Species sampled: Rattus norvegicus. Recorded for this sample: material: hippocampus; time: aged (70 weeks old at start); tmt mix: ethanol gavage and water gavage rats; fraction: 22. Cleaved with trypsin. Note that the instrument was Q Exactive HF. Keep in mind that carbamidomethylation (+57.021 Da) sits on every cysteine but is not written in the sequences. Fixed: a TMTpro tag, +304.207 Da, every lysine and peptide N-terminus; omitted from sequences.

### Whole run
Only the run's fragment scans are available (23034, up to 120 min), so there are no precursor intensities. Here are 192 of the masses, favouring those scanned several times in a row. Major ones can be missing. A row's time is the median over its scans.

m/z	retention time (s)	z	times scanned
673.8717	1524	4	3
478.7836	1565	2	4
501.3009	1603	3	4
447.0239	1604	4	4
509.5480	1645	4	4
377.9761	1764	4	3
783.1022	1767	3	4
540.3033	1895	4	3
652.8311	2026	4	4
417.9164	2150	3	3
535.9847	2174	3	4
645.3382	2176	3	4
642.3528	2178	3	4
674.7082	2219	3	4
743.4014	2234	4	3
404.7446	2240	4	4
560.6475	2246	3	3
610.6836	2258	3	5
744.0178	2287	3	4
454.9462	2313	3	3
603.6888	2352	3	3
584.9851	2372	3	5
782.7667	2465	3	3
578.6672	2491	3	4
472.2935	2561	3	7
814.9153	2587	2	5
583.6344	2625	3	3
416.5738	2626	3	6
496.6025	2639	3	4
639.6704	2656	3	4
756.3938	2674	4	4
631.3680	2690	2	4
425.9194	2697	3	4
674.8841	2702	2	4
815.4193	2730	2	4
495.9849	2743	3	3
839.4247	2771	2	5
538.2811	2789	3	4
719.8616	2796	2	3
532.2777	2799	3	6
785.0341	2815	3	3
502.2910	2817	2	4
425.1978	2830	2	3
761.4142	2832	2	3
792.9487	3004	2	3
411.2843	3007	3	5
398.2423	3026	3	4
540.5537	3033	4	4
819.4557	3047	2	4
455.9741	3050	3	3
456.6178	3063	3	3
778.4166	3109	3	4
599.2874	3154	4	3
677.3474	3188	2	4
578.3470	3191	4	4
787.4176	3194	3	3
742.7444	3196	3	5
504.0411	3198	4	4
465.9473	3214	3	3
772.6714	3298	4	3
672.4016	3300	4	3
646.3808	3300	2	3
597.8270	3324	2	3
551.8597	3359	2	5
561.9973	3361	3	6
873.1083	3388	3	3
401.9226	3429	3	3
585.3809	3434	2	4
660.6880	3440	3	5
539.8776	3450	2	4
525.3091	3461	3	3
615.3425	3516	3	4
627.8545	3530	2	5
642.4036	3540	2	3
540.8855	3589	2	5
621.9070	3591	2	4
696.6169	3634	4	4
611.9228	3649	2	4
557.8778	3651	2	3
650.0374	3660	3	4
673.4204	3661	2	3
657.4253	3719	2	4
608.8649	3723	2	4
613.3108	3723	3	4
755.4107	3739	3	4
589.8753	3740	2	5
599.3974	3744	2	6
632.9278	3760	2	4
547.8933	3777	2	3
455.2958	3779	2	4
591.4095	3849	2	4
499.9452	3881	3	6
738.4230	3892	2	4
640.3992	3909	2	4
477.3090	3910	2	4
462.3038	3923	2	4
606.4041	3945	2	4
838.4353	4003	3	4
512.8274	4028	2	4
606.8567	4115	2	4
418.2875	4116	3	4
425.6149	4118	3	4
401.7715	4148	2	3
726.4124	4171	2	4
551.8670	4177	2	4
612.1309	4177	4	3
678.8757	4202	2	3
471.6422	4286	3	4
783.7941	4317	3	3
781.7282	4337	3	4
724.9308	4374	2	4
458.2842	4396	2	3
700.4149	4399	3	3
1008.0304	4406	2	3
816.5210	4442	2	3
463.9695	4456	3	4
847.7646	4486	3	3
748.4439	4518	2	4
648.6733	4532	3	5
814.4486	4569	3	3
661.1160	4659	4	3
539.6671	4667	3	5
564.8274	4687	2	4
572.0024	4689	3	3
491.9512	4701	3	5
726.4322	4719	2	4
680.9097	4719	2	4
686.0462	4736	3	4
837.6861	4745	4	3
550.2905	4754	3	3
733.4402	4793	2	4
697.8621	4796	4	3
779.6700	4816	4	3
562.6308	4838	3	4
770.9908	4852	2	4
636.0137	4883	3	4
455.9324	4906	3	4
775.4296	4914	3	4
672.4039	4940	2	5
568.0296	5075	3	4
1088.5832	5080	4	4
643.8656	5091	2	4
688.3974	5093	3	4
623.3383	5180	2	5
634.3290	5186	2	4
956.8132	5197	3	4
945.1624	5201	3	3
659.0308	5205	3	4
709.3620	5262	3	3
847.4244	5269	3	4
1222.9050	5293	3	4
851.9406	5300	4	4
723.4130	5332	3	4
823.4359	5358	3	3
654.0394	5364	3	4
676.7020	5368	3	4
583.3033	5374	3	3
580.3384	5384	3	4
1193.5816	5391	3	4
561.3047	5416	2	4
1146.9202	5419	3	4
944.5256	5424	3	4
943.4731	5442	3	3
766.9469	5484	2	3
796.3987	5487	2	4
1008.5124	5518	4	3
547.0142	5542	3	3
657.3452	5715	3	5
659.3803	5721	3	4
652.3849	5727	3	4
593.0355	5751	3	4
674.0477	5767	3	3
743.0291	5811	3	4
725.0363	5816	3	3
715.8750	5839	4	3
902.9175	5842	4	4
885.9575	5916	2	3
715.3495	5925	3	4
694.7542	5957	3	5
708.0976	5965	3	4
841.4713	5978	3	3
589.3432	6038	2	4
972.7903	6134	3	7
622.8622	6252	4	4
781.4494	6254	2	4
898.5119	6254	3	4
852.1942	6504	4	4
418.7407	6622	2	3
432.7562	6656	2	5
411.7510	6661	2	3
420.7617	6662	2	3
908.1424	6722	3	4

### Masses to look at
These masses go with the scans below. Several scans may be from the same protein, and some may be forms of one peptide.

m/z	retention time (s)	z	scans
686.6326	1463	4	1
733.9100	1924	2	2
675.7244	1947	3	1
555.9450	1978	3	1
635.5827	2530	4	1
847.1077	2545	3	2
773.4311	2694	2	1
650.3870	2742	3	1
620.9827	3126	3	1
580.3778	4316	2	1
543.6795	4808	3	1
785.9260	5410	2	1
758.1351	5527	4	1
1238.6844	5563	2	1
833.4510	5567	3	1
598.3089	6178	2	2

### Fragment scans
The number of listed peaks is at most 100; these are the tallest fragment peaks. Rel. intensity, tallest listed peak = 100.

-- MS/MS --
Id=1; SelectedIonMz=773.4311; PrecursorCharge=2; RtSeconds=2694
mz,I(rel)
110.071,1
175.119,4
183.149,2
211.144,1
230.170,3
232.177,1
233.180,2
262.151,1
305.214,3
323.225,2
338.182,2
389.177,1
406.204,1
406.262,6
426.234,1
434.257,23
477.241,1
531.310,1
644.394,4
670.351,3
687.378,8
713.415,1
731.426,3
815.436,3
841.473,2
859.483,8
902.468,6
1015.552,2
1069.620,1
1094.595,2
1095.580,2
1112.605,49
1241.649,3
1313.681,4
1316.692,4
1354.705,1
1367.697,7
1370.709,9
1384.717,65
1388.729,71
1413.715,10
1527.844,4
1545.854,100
Identified fragments:
175.119,y1 +R
262.151,y2 +S
406.204,y4 +SG
477.241,y5 +A
687.378,y7 +PL
815.436,y8 +Q
902.468,y9 +S
1015.552,y10 +L
1112.605,y11 +P
434.257,b1 +E
531.310,b2 +P
644.394,b3 +L
731.426,b4 +S
859.483,b5 +Q
1069.620,b7 +PL
389.177,y4-NH3
670.351,y7-NH3
1094.595,y11-H2O
1095.580,y11-NH3
713.415,b4-H2O
841.473,b5-H2O
1354.705,b11-NH3
406.262,a1
1545.854,prec
426.234,internal-PLSQ
305.214,cleaved tag
Call: EPLSQPLASGSR
How sure: 99%
Protein: Voltage-dependent N-type calcium channel subunit alpha-1B (Cacna1b, Q02294)

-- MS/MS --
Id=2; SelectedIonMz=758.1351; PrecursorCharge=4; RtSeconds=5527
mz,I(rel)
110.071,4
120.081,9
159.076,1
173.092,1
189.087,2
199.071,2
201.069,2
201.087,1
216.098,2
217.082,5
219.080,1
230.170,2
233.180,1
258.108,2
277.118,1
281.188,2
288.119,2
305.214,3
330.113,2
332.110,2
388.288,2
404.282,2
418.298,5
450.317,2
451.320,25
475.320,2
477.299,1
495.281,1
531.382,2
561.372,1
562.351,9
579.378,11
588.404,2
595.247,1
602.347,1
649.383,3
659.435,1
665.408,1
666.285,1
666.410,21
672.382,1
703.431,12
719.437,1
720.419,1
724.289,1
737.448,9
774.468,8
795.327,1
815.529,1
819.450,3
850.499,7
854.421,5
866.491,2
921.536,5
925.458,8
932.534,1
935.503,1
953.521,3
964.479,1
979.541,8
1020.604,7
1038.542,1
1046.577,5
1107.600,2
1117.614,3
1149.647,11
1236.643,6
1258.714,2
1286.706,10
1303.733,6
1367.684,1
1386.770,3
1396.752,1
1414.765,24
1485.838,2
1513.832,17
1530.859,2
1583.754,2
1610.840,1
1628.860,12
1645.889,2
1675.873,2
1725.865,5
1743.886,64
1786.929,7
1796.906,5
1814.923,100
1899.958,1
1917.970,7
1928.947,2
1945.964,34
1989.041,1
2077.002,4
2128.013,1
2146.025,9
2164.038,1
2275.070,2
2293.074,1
Identified fragments:
451.320,y1 +K
579.378,y2 +Q
666.410,y3 +S
737.448,y4 +A
866.491,y5 +E
953.521,y6 +S
418.298,b1 +I
531.382,b2 +L
659.435,b3 +Q
774.468,b4 +D
921.536,b5 +F
1020.604,b6 +V
1149.647,b7 +E
1286.706,b8 +H
1414.765,b9 +Q
1513.832,b10 +V
1628.860,b11 +D
1743.886,b12 +D
1814.923,b13 +A
1945.964,b14 +M
2077.002,b15 +M
2164.038,b16 +S
2293.074,b17 +E
561.372,y2-H2O
562.351,y2-NH3
649.383,y3-NH3
719.437,y4-H2O
720.419,y4-NH3
935.503,y6-H2O
1396.752,b9-H2O
1610.840,b11-H2O
1725.865,b12-H2O
1796.906,b13-H2O
1928.947,b14-NH3
964.479,b14-H2O^2
2146.025,b16-H2O
2275.070,b17-H2O
1258.714,a8
1386.770,a9
1485.838,a10
1786.929,a13
1917.970,a14
159.076,internal-AS
173.092,internal-EA-CO
189.087,internal-SE-CO
199.071,internal-SE-H2O
201.069,internal-MS-H2O
201.087,internal-EA
216.098,internal-SQ
217.082,internal-SE
219.080,internal-MS
288.119,internal-SEA
110.071,Imm-H
120.081,Imm-F
305.214,cleaved tag
Call: ILQDFVEHQVDDAMMSEASQK
How sure: 99%
Protein: Asparagine synthetase [glutamine-hydrolyzing] (Asns, P49088)

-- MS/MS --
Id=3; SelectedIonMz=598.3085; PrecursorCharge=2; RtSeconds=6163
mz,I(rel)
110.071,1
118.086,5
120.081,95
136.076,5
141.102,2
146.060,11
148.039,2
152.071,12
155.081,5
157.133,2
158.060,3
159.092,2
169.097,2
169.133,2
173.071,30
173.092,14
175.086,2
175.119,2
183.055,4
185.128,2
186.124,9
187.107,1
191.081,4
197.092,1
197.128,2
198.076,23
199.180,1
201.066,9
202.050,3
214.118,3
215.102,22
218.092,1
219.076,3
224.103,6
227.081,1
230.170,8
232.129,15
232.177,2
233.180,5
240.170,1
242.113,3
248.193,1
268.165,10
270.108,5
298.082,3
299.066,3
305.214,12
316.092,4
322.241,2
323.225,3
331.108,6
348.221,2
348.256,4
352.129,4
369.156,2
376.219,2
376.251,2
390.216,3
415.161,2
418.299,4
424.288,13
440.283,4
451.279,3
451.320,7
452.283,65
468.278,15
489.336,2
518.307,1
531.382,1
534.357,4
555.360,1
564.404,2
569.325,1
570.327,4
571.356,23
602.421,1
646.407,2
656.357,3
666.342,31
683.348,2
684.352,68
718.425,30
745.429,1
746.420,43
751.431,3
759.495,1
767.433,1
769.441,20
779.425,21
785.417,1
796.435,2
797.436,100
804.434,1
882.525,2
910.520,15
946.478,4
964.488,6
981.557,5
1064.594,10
Identified fragments: -
Call: no reliable match

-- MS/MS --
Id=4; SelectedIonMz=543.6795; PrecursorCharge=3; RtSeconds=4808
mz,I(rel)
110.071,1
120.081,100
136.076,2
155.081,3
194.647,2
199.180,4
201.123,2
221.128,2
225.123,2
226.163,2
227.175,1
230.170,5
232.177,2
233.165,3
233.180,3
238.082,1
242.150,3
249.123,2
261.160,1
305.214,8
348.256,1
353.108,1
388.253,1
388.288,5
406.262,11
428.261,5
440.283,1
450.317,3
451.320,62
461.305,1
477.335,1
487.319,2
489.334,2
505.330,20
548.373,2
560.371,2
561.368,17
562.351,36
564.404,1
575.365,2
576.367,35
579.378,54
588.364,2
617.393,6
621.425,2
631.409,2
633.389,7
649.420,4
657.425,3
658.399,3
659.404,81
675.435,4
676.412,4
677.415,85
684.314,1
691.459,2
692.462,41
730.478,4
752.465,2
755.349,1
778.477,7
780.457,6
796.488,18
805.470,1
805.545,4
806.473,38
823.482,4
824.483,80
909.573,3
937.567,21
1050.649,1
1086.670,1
Identified fragments:
451.320,y1 +K
226.163,y1^2
579.378,y2 +Q
692.462,y3 +L
805.545,y4 +I
406.262,b1 +T
505.330,b2 +V
576.367,b3 +A
677.415,b4 +T
824.483,b5 +F
937.567,b6 +I
1050.649,b7 +L
561.368,y2-H2O
562.351,y2-NH3
675.435,y3-NH3
487.319,b2-H2O
659.404,b4-H2O
806.473,b5-H2O
477.335,a2
548.373,a3
649.420,a4
796.488,a5
909.573,a6
199.180,internal-IL-CO
221.128,internal-TF-CO
227.175,internal-IL
233.165,internal-FI-CO
242.150,internal-LQ
249.123,internal-TF
261.160,internal-FI
120.081,Imm-F
305.214,cleaved tag
Call: TVATFILQK
How sure: 99%
Protein: CCR4-NOT transcription complex subunit 9 (Cnot9, Q5PQL2)

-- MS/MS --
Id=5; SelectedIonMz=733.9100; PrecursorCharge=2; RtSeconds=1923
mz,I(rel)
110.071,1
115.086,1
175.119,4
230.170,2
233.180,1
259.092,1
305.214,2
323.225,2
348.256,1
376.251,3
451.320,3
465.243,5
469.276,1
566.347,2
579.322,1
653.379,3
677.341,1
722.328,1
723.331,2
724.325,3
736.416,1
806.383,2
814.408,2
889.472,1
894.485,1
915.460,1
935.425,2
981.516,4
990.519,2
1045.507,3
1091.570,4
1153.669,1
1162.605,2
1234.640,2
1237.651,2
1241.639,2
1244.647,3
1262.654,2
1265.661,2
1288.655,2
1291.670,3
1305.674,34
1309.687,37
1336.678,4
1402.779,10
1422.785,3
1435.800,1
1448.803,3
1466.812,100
Identified fragments:
175.119,y1 +R
889.472,y9
990.519,y10 +T
1091.570,y11 +T
376.251,b1 +A
736.416,b5
894.485,b7 +SA
981.516,b8 +S
469.276,y4-NH3
348.256,a1
1466.812,prec
305.214,cleaved tag
Call: ATTSASASPTLR
How sure: 90%
Protein: Auxilin (Dnajc6, A0A8I6AMT9)

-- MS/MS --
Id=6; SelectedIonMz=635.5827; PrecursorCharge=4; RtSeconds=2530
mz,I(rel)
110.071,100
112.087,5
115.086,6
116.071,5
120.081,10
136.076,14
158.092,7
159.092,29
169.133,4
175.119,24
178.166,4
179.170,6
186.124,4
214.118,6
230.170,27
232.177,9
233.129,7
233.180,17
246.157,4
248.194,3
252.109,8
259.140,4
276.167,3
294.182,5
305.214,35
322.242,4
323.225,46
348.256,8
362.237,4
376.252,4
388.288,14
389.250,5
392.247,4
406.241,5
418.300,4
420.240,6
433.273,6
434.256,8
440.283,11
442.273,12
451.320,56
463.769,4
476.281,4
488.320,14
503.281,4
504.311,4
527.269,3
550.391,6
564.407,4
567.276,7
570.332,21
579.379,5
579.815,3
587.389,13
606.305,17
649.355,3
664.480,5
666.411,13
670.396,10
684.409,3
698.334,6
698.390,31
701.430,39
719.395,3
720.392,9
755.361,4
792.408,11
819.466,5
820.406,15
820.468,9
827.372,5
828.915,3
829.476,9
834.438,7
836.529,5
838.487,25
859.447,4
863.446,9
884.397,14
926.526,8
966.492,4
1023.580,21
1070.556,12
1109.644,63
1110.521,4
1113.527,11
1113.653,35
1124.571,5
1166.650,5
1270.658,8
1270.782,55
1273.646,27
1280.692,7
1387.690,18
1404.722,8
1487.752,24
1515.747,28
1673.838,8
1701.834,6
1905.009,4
Identified fragments:
175.119,y1 +R
276.167,y2 +T
389.250,y3 +I
488.320,y4 +V
587.389,y5 +V
701.430,y6 +N
838.487,y7 +H
362.237,b1 +G
476.281,b2 +N
834.438,b5 +SDR
579.815,b8^2 +PLN
1273.646,b9 +D
1387.690,b10 +N
1515.747,b11 +Q
1701.834,b12 +W
158.092,y1-NH3
259.140,y2-NH3
186.124,y3-H2O^2
684.409,y6-NH3
1487.752,a11
1673.838,a12
110.071,Imm-H
112.087,Imm-R-NH3
159.092,Imm-W
305.214,cleaved tag
Call: GNSDRPLNDNQWHNVVITR
How sure: 99%
Protein: Neurexin-3 (Nrxn3, A0A8I6GKL9)

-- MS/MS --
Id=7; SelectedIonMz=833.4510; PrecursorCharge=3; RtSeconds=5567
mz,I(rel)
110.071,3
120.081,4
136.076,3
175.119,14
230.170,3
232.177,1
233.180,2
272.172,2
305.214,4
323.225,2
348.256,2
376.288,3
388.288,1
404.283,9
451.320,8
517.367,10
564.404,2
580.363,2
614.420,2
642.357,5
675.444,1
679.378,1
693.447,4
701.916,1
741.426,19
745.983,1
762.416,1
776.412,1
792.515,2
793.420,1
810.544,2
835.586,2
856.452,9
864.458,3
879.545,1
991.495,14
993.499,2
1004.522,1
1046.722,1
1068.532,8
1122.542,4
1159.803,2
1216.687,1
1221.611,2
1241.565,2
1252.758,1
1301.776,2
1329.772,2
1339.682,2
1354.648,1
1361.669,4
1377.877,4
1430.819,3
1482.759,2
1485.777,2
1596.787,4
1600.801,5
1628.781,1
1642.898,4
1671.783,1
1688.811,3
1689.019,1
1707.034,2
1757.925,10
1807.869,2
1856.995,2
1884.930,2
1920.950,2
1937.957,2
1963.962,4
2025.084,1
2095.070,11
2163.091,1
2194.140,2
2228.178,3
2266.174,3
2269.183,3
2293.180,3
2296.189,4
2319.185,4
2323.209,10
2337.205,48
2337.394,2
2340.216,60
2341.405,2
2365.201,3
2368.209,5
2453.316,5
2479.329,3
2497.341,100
Identified fragments:
175.119,y1 +R
642.357,y6
741.426,y7 +V
856.452,y8 +D
1068.532,y10 +PD
1339.682,y13 +GLT
1688.811,y16 +PTE[Cation:Na]
1884.930,y18 +PV
991.495,y19^2 +P
2095.070,y20 +L
404.283,b1 +V
517.367,b2 +L
614.420,b3 +P
810.544,b5 +PV
1216.687,b9
1329.772,b10 +L
1430.819,b11 +T
1642.898,b13 +PD
1757.925,b14 +D
1856.995,b15 +V
2025.084,b17 +PA
1671.783,y16-NH3
1963.962,y19-H2O
376.288,a1
1301.776,a10
305.214,cleaved tag
Call: VLPPVPTEGLTPDDVPALADR + a sodium ion in place of a proton (+21.982 Da) (site open)
How sure: 90%
Protein: 1-acyl-sn-glycerol-3-phosphate acyltransferase (Agpat1, F7EQT9)

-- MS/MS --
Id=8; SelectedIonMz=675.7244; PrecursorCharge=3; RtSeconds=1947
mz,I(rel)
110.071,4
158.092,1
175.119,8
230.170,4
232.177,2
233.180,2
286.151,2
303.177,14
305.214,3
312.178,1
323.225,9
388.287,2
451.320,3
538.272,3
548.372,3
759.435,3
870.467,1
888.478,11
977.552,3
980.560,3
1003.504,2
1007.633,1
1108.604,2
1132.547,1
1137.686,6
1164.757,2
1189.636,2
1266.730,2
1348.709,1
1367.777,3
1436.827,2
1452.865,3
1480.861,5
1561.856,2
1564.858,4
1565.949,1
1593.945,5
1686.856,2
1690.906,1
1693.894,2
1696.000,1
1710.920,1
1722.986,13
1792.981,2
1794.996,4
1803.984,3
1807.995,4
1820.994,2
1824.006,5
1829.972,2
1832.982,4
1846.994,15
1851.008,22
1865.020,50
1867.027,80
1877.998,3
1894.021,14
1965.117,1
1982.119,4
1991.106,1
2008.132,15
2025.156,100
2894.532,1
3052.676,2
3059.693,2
Identified fragments:
175.119,y1 +R
303.177,y2 +Q
759.435,y6
888.478,y7 +E
1003.504,y8 +D
1132.547,y9 +E
1137.686,b4
1266.730,b5 +E
1367.777,b6 +T
1480.861,b7 +I
1593.945,b8 +L
1722.986,b9 +E
158.092,y1-NH3
286.151,y2-NH3
870.467,y7-H2O
1452.865,a7
1565.949,a8
2025.156,prec
305.214,cleaved tag
Call: KREDETILEQR
How sure: 99%
Protein: Zinc finger MYM-type containing 3 (Zmym3, A0A8I6A895)

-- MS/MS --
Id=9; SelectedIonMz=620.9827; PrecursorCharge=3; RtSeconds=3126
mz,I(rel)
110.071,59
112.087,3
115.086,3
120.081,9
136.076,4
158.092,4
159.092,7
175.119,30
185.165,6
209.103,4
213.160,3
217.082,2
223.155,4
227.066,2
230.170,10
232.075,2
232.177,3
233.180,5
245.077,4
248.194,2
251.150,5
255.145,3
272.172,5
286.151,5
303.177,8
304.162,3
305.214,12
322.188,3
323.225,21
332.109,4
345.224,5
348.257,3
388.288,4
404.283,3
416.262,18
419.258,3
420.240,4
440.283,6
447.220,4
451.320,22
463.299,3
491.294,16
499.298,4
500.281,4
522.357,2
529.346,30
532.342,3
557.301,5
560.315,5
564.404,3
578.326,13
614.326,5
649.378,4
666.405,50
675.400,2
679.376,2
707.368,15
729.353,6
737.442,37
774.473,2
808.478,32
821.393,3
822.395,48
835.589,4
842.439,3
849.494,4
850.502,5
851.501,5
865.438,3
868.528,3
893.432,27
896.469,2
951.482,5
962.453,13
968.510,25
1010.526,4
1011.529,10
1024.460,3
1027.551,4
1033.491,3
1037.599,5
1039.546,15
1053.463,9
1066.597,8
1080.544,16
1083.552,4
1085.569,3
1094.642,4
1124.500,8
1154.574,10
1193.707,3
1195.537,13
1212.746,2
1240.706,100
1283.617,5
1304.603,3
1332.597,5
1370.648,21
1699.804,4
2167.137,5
Identified fragments:
175.119,y1 +R
303.177,y2 +Q
416.262,y3 +I
529.346,y4 +L
666.405,y5 +H
737.442,y6 +A
808.478,y7 +A
968.510,y8 +C
1039.546,y9 +A
1154.574,y10 +D
1283.617,y11 +E
1370.648,y12 +S
491.294,b1 +W
578.326,b2 +S
707.368,b3 +E
822.395,b4 +D
893.432,b5 +A
1053.463,b6 +C
1124.500,b7 +A
1195.537,b8 +A
1332.597,b9 +H
158.092,y1-NH3
286.151,y2-NH3
649.378,y5-NH3
951.482,y8-NH3
560.315,b2-H2O
463.299,a1
679.376,a3
865.438,a5
1304.603,a9
209.103,internal-AH
217.082,internal-SE
223.155,internal-HL-CO
227.066,internal-ED-H2O
232.075,internal-AC
245.077,internal-ED
251.150,internal-HL
322.188,internal-AHL
332.109,internal-SED
110.071,Imm-H
112.087,Imm-R-NH3
159.092,Imm-W
305.214,cleaved tag
Call: WSEDACAAHLIQR
How sure: 99%
Protein: Dedicator of cyto-kinesis 1 (Dock1, A0ABK0LYE1)

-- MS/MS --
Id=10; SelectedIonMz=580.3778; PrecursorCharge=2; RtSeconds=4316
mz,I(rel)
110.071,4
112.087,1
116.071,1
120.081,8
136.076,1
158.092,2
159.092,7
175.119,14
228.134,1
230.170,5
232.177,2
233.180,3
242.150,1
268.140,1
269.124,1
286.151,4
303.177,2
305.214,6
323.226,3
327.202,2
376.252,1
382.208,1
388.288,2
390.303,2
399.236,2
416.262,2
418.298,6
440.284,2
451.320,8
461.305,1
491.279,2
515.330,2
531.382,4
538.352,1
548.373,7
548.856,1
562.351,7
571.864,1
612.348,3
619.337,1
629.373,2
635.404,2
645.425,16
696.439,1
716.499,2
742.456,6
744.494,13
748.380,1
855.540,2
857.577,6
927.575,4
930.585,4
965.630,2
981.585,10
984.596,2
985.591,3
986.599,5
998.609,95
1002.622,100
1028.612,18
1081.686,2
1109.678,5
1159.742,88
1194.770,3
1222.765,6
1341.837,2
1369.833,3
Identified fragments:
175.119,y1 +R
303.177,y2 +Q
416.262,y3 +L
515.330,y4 +V
629.373,y5 +N
742.456,y6 +L
418.298,b1 +L
531.382,b2 +L
645.425,b3 +N
744.494,b4 +V
857.577,b5 +L
158.092,y1-NH3
286.151,y2-NH3
399.236,y3-NH3
612.348,y5-NH3
390.303,a1
716.499,a4
571.864,prec-NH3^2
1159.742,prec
112.087,Imm-R-NH3
305.214,cleaved tag
Call: LLNVLQR
How sure: 99%
Protein: Carboxyl-terminal PDZ ligand of neuronal nitric oxide synthase protein (Nos1ap, O54960)
Probably mixed in: LKDGSLFWQSPK/4 at m/z 580.35, with y1 451.320, y2 548.373, y3 635.404, b3 965.630, b5 1109.678, b6 1222.765, b7 1369.833

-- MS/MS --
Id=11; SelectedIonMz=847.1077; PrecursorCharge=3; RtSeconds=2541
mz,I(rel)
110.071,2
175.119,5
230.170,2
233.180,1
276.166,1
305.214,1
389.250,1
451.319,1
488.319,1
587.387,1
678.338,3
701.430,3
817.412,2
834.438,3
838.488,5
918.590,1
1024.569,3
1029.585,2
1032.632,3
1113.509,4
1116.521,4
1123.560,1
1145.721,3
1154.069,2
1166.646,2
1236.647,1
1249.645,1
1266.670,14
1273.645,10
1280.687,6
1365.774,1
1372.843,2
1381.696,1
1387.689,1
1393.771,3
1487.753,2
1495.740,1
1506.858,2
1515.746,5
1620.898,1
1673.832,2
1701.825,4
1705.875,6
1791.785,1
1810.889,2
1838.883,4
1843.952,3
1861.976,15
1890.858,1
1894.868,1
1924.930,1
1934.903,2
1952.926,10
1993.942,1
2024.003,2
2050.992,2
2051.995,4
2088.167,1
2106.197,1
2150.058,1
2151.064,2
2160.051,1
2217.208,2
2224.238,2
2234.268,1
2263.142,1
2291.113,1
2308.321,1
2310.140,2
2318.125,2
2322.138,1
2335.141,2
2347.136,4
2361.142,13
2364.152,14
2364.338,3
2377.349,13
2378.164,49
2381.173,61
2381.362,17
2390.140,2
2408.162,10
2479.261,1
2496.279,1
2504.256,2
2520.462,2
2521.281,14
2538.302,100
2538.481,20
The same neutral mass as scan 6, at another charge and at about the same time. The peaks in common include scan 6's b12, y1, y2, y3, y4, y5, y6 and y7.
Identified fragments:
175.119,y1 +R
276.166,y2 +T
389.250,y3 +I
488.319,y4 +V
587.387,y5 +V
701.430,y6 +N
838.488,y7 +H
1024.569,y8 +W
1266.670,y10 +NQ
1381.696,y11 +D
1495.740,y12 +N
1705.875,y14 +PL
1861.976,y15 +R
678.338,b4
834.438,b5 +R
1273.645,b9
1387.689,b10 +N
1515.746,b11 +Q
1701.825,b12 +W
1838.883,b13 +H
1952.926,b14 +N
2051.995,b15 +V
2151.064,b16 +V
1249.645,y10-NH3
1843.952,y15-H2O
2160.051,y18-H2O
817.412,b5-NH3
1934.903,b14-H2O
1487.753,a11
1673.832,a12
1810.889,a13
1924.930,a14
2024.003,a15
110.071,Imm-H
305.214,cleaved tag
Call: GNSDRPLNDNQWHNVVITR
How sure: 99%
Protein: Neurexin-3 (Nrxn3, A0A8I6GKL9)

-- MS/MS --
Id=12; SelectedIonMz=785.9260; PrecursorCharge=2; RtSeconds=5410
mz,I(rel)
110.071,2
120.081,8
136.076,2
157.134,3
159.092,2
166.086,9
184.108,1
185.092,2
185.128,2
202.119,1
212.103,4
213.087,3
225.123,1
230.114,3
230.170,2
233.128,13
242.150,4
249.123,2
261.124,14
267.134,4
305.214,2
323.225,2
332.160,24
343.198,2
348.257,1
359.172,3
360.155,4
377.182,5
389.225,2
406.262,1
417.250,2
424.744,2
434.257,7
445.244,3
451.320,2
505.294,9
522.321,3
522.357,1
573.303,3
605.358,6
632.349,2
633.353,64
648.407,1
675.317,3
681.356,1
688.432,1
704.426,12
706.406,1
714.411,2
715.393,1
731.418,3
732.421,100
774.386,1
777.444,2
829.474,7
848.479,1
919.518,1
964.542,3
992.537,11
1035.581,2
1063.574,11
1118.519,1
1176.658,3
Identified fragments:
166.086,y1 +F
267.134,y2 +T
434.257,b1 +E
505.294,b2 +A
633.353,b3 +Q
732.421,b4 +V
829.474,b5 +P
992.537,b6 +Y
1063.574,b7 +A
1176.658,b8 +L
249.123,y2-H2O
377.182,y3-H2O
714.411,b4-H2O
715.393,b4-NH3
406.262,a1
605.358,a3
704.426,a4
964.542,a6
1035.581,a7
157.134,internal-AL-CO
185.128,internal-AL
202.119,internal-QT-CO
212.103,internal-QT-H2O
230.114,internal-QT
233.128,internal-PY-CO
242.150,internal-LQ
261.124,internal-PY
332.160,internal-PYA
343.198,internal-LQT
445.244,internal-PYAL
573.303,internal-PYALQ
120.081,Imm-F
136.076,Imm-Y
305.214,cleaved tag
Call: EAQVPYALQTF
How sure: 99%
Protein: Asparagine synthetase [glutamine-hydrolyzing] (Asns, P49088)

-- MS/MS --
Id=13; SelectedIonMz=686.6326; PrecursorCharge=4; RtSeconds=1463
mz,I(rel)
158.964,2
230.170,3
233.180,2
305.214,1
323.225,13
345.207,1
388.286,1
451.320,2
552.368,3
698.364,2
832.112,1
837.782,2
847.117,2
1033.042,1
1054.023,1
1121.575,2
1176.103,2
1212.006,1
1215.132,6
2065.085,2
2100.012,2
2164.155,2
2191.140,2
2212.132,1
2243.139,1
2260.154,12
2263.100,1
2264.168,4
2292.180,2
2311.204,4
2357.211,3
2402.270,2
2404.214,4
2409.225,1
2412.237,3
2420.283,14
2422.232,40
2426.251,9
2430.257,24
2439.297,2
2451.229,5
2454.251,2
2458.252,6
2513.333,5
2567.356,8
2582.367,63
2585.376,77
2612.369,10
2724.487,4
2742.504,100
Identified fragments: -
Call: no reliable match

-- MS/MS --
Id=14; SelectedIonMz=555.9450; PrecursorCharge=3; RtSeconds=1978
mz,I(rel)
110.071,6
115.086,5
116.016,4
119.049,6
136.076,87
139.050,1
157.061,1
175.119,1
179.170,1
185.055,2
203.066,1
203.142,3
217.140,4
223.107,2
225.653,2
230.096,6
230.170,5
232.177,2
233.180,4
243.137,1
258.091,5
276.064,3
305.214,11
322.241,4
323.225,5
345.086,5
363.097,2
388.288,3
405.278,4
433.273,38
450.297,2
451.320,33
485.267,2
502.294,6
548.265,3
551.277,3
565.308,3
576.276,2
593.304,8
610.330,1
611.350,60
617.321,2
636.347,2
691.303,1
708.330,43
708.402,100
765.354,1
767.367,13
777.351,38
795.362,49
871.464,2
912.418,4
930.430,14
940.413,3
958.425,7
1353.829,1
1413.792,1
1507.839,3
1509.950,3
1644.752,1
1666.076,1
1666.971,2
Identified fragments:
451.320,y1 +K
611.350,y2 +C
708.402,y3 +P
871.464,y4 +Y
433.273,b1 +Q
593.304,b2 +C
708.330,b3 +D
795.362,b4 +S
958.425,b5 +Y
576.276,b2-NH3
691.303,b3-NH3
777.351,b4-H2O
940.413,b5-H2O
405.278,a1
565.308,a2
767.367,a4
930.430,a5
185.055,internal-DS-H2O
203.066,internal-DS
230.096,internal-PC-CO
258.091,internal-PC
276.064,internal-CD
345.086,internal-CDS-H2O
363.097,internal-CDS
136.076,Imm-Y
305.214,cleaved tag
Call: QCDSYPCK
How sure: 99%
Protein: Neurexin-3 (Nrxn3, A0A8I6GKL9)

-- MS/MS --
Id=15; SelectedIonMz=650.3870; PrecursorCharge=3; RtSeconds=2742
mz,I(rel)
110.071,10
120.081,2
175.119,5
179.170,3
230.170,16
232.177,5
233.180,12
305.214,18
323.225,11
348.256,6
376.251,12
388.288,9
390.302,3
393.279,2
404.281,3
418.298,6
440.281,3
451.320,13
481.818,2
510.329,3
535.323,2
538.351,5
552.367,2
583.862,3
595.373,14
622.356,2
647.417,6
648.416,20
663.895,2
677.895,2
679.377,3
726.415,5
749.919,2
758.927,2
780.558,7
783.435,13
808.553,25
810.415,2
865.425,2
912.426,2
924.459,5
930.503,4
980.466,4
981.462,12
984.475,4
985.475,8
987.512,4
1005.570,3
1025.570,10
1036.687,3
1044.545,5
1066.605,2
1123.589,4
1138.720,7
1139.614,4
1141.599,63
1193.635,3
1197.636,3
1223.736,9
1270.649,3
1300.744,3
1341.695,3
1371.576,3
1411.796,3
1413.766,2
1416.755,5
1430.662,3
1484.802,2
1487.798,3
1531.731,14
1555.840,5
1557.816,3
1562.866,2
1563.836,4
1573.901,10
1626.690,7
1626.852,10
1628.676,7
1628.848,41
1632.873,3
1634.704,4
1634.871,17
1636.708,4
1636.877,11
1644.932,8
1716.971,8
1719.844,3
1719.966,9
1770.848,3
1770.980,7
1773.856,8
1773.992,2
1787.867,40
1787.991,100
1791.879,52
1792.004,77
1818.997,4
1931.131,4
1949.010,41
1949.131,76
Identified fragments:
451.320,y1 +K
538.351,y2 +S
595.373,y3 +G
726.415,y4 +M
783.435,y5 +G
930.503,y6 +F
1044.545,y8 +GG
1141.599,y9 +P
1573.901,y10 +K
376.251,b1 +A
808.553,b2 +K
481.818,b4^2 +PG
510.329,b5^2 +G
583.862,b6^2 +F
1223.736,b7 +G
677.895,b8^2 +M
1411.796,b9 +G
749.919,b10^2 +S
1123.589,y9-H2O
348.256,a1
780.558,a2
120.081,Imm-F
305.214,cleaved tag
Call: AKPGGFGMGSK
How sure: 99%
Protein: Auxilin (Dnajc6, A0A8I6AMT9)

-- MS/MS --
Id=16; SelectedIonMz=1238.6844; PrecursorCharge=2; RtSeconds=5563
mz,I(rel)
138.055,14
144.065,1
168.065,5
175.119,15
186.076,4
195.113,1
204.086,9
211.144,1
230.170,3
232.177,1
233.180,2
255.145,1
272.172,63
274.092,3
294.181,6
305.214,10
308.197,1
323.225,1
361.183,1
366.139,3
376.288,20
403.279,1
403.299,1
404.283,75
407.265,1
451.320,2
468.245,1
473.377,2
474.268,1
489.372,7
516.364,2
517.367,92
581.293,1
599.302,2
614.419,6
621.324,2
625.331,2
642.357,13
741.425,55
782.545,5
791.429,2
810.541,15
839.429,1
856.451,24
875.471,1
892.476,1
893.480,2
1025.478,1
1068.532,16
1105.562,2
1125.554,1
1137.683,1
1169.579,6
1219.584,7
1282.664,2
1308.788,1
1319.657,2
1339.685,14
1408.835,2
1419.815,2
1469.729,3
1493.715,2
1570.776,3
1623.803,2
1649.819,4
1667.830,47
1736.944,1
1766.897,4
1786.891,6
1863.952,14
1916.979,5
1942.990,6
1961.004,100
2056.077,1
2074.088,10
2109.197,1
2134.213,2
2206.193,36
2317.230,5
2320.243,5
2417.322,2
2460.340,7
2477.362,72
Relative to scan 7, the neutral mass is about 21.98 Da lighter. Shared peaks include that scan's b3, b5, y1, y6, y7, y8, y10 and y13. Moved by the same mass: scan 7's b11 to 1408.835.
Identified fragments:
175.119,y1 +R
361.183,y3 +AD
474.268,y4 +L
642.357,y6 +PA
741.425,y7 +V
856.451,y8 +D
1068.532,y10 +PD
1169.579,y11 +T
1282.664,y12 +L
1339.685,y13 +G
404.283,b1 +V
517.367,b2 +L
614.419,b3 +P
810.541,b5 +PV
1137.683,b8 +PTE
1408.835,b11 +GLT
625.331,y6-NH3
839.429,y8-NH3
1942.990,y19-NH3
376.288,a1
489.372,a2
782.545,a5
195.113,internal-PP
211.144,internal-LP
294.181,internal-PPV
308.197,internal-LPP
407.265,internal-LPPV
468.245,internal-PALAD
581.293,internal-PVPTEG
599.302,internal-PTEGLT
621.324,internal-PPVPTE
305.214,cleaved tag
Call: VLPPVPTEGLTPDDVPALADR
How sure: 99%
Protein: 1-acyl-sn-glycerol-3-phosphate acyltransferase (Agpat1, F7EQT9)

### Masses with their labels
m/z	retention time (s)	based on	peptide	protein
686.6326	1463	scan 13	no label	-
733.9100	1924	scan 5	ATTSASASPTLR	Dnajc6
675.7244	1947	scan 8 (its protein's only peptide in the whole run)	KREDETILEQR	Zmym3 (rests on one peptide)
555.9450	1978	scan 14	QCDSYPCK	Nrxn3
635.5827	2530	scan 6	GNSDRPLNDNQWHNVVITR	Nrxn3
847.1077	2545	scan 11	GNSDRPLNDNQWHNVVITR	Nrxn3
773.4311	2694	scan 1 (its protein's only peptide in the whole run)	EPLSQPLASGSR	Cacna1b (rests on one peptide)
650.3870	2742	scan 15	AKPGGFGMGSK	Dnajc6
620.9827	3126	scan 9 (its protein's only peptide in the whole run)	WSEDACAAHLIQR	Dock1 (rests on one peptide)
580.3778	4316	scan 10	LLNVLQR	Nos1ap
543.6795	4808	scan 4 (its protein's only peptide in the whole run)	TVATFILQK	Cnot9 (rests on one peptide)
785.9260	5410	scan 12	EAQVPYALQTF	Asns
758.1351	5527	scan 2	ILQDFVEHQVDDAMMSEASQK	Asns
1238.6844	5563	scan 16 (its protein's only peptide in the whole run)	VLPPVPTEGLTPDDVPALADR	Agpat1 (rests on one peptide)
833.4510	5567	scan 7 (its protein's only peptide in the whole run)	VLPPVPTEGLTPDDVPALADR plus a sodium ion in place of a proton (+21.982 Da), site not determined	Agpat1 (rests on one peptide)
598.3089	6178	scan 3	no label	-

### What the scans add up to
- Scans 2 and 12: 2 peptides of Asparagine synthetase [glutamine-hydrolyzing] (Asns, P49088). These scans cover residues 276-286 and 484-504 of its 561 residues.
- Scans 5 and 15: 2 peptides of Auxilin (Dnajc6, A0A8I6AMT9). These scans cover residues 618-629 and 698-708 of its 968 residues.
- Scans 6, 11 and 14: 2 peptides of Neurexin-3 (Nrxn3, A0A8I6GKL9). These scans cover residues 630-637 and 918-936 of its 1650 residues.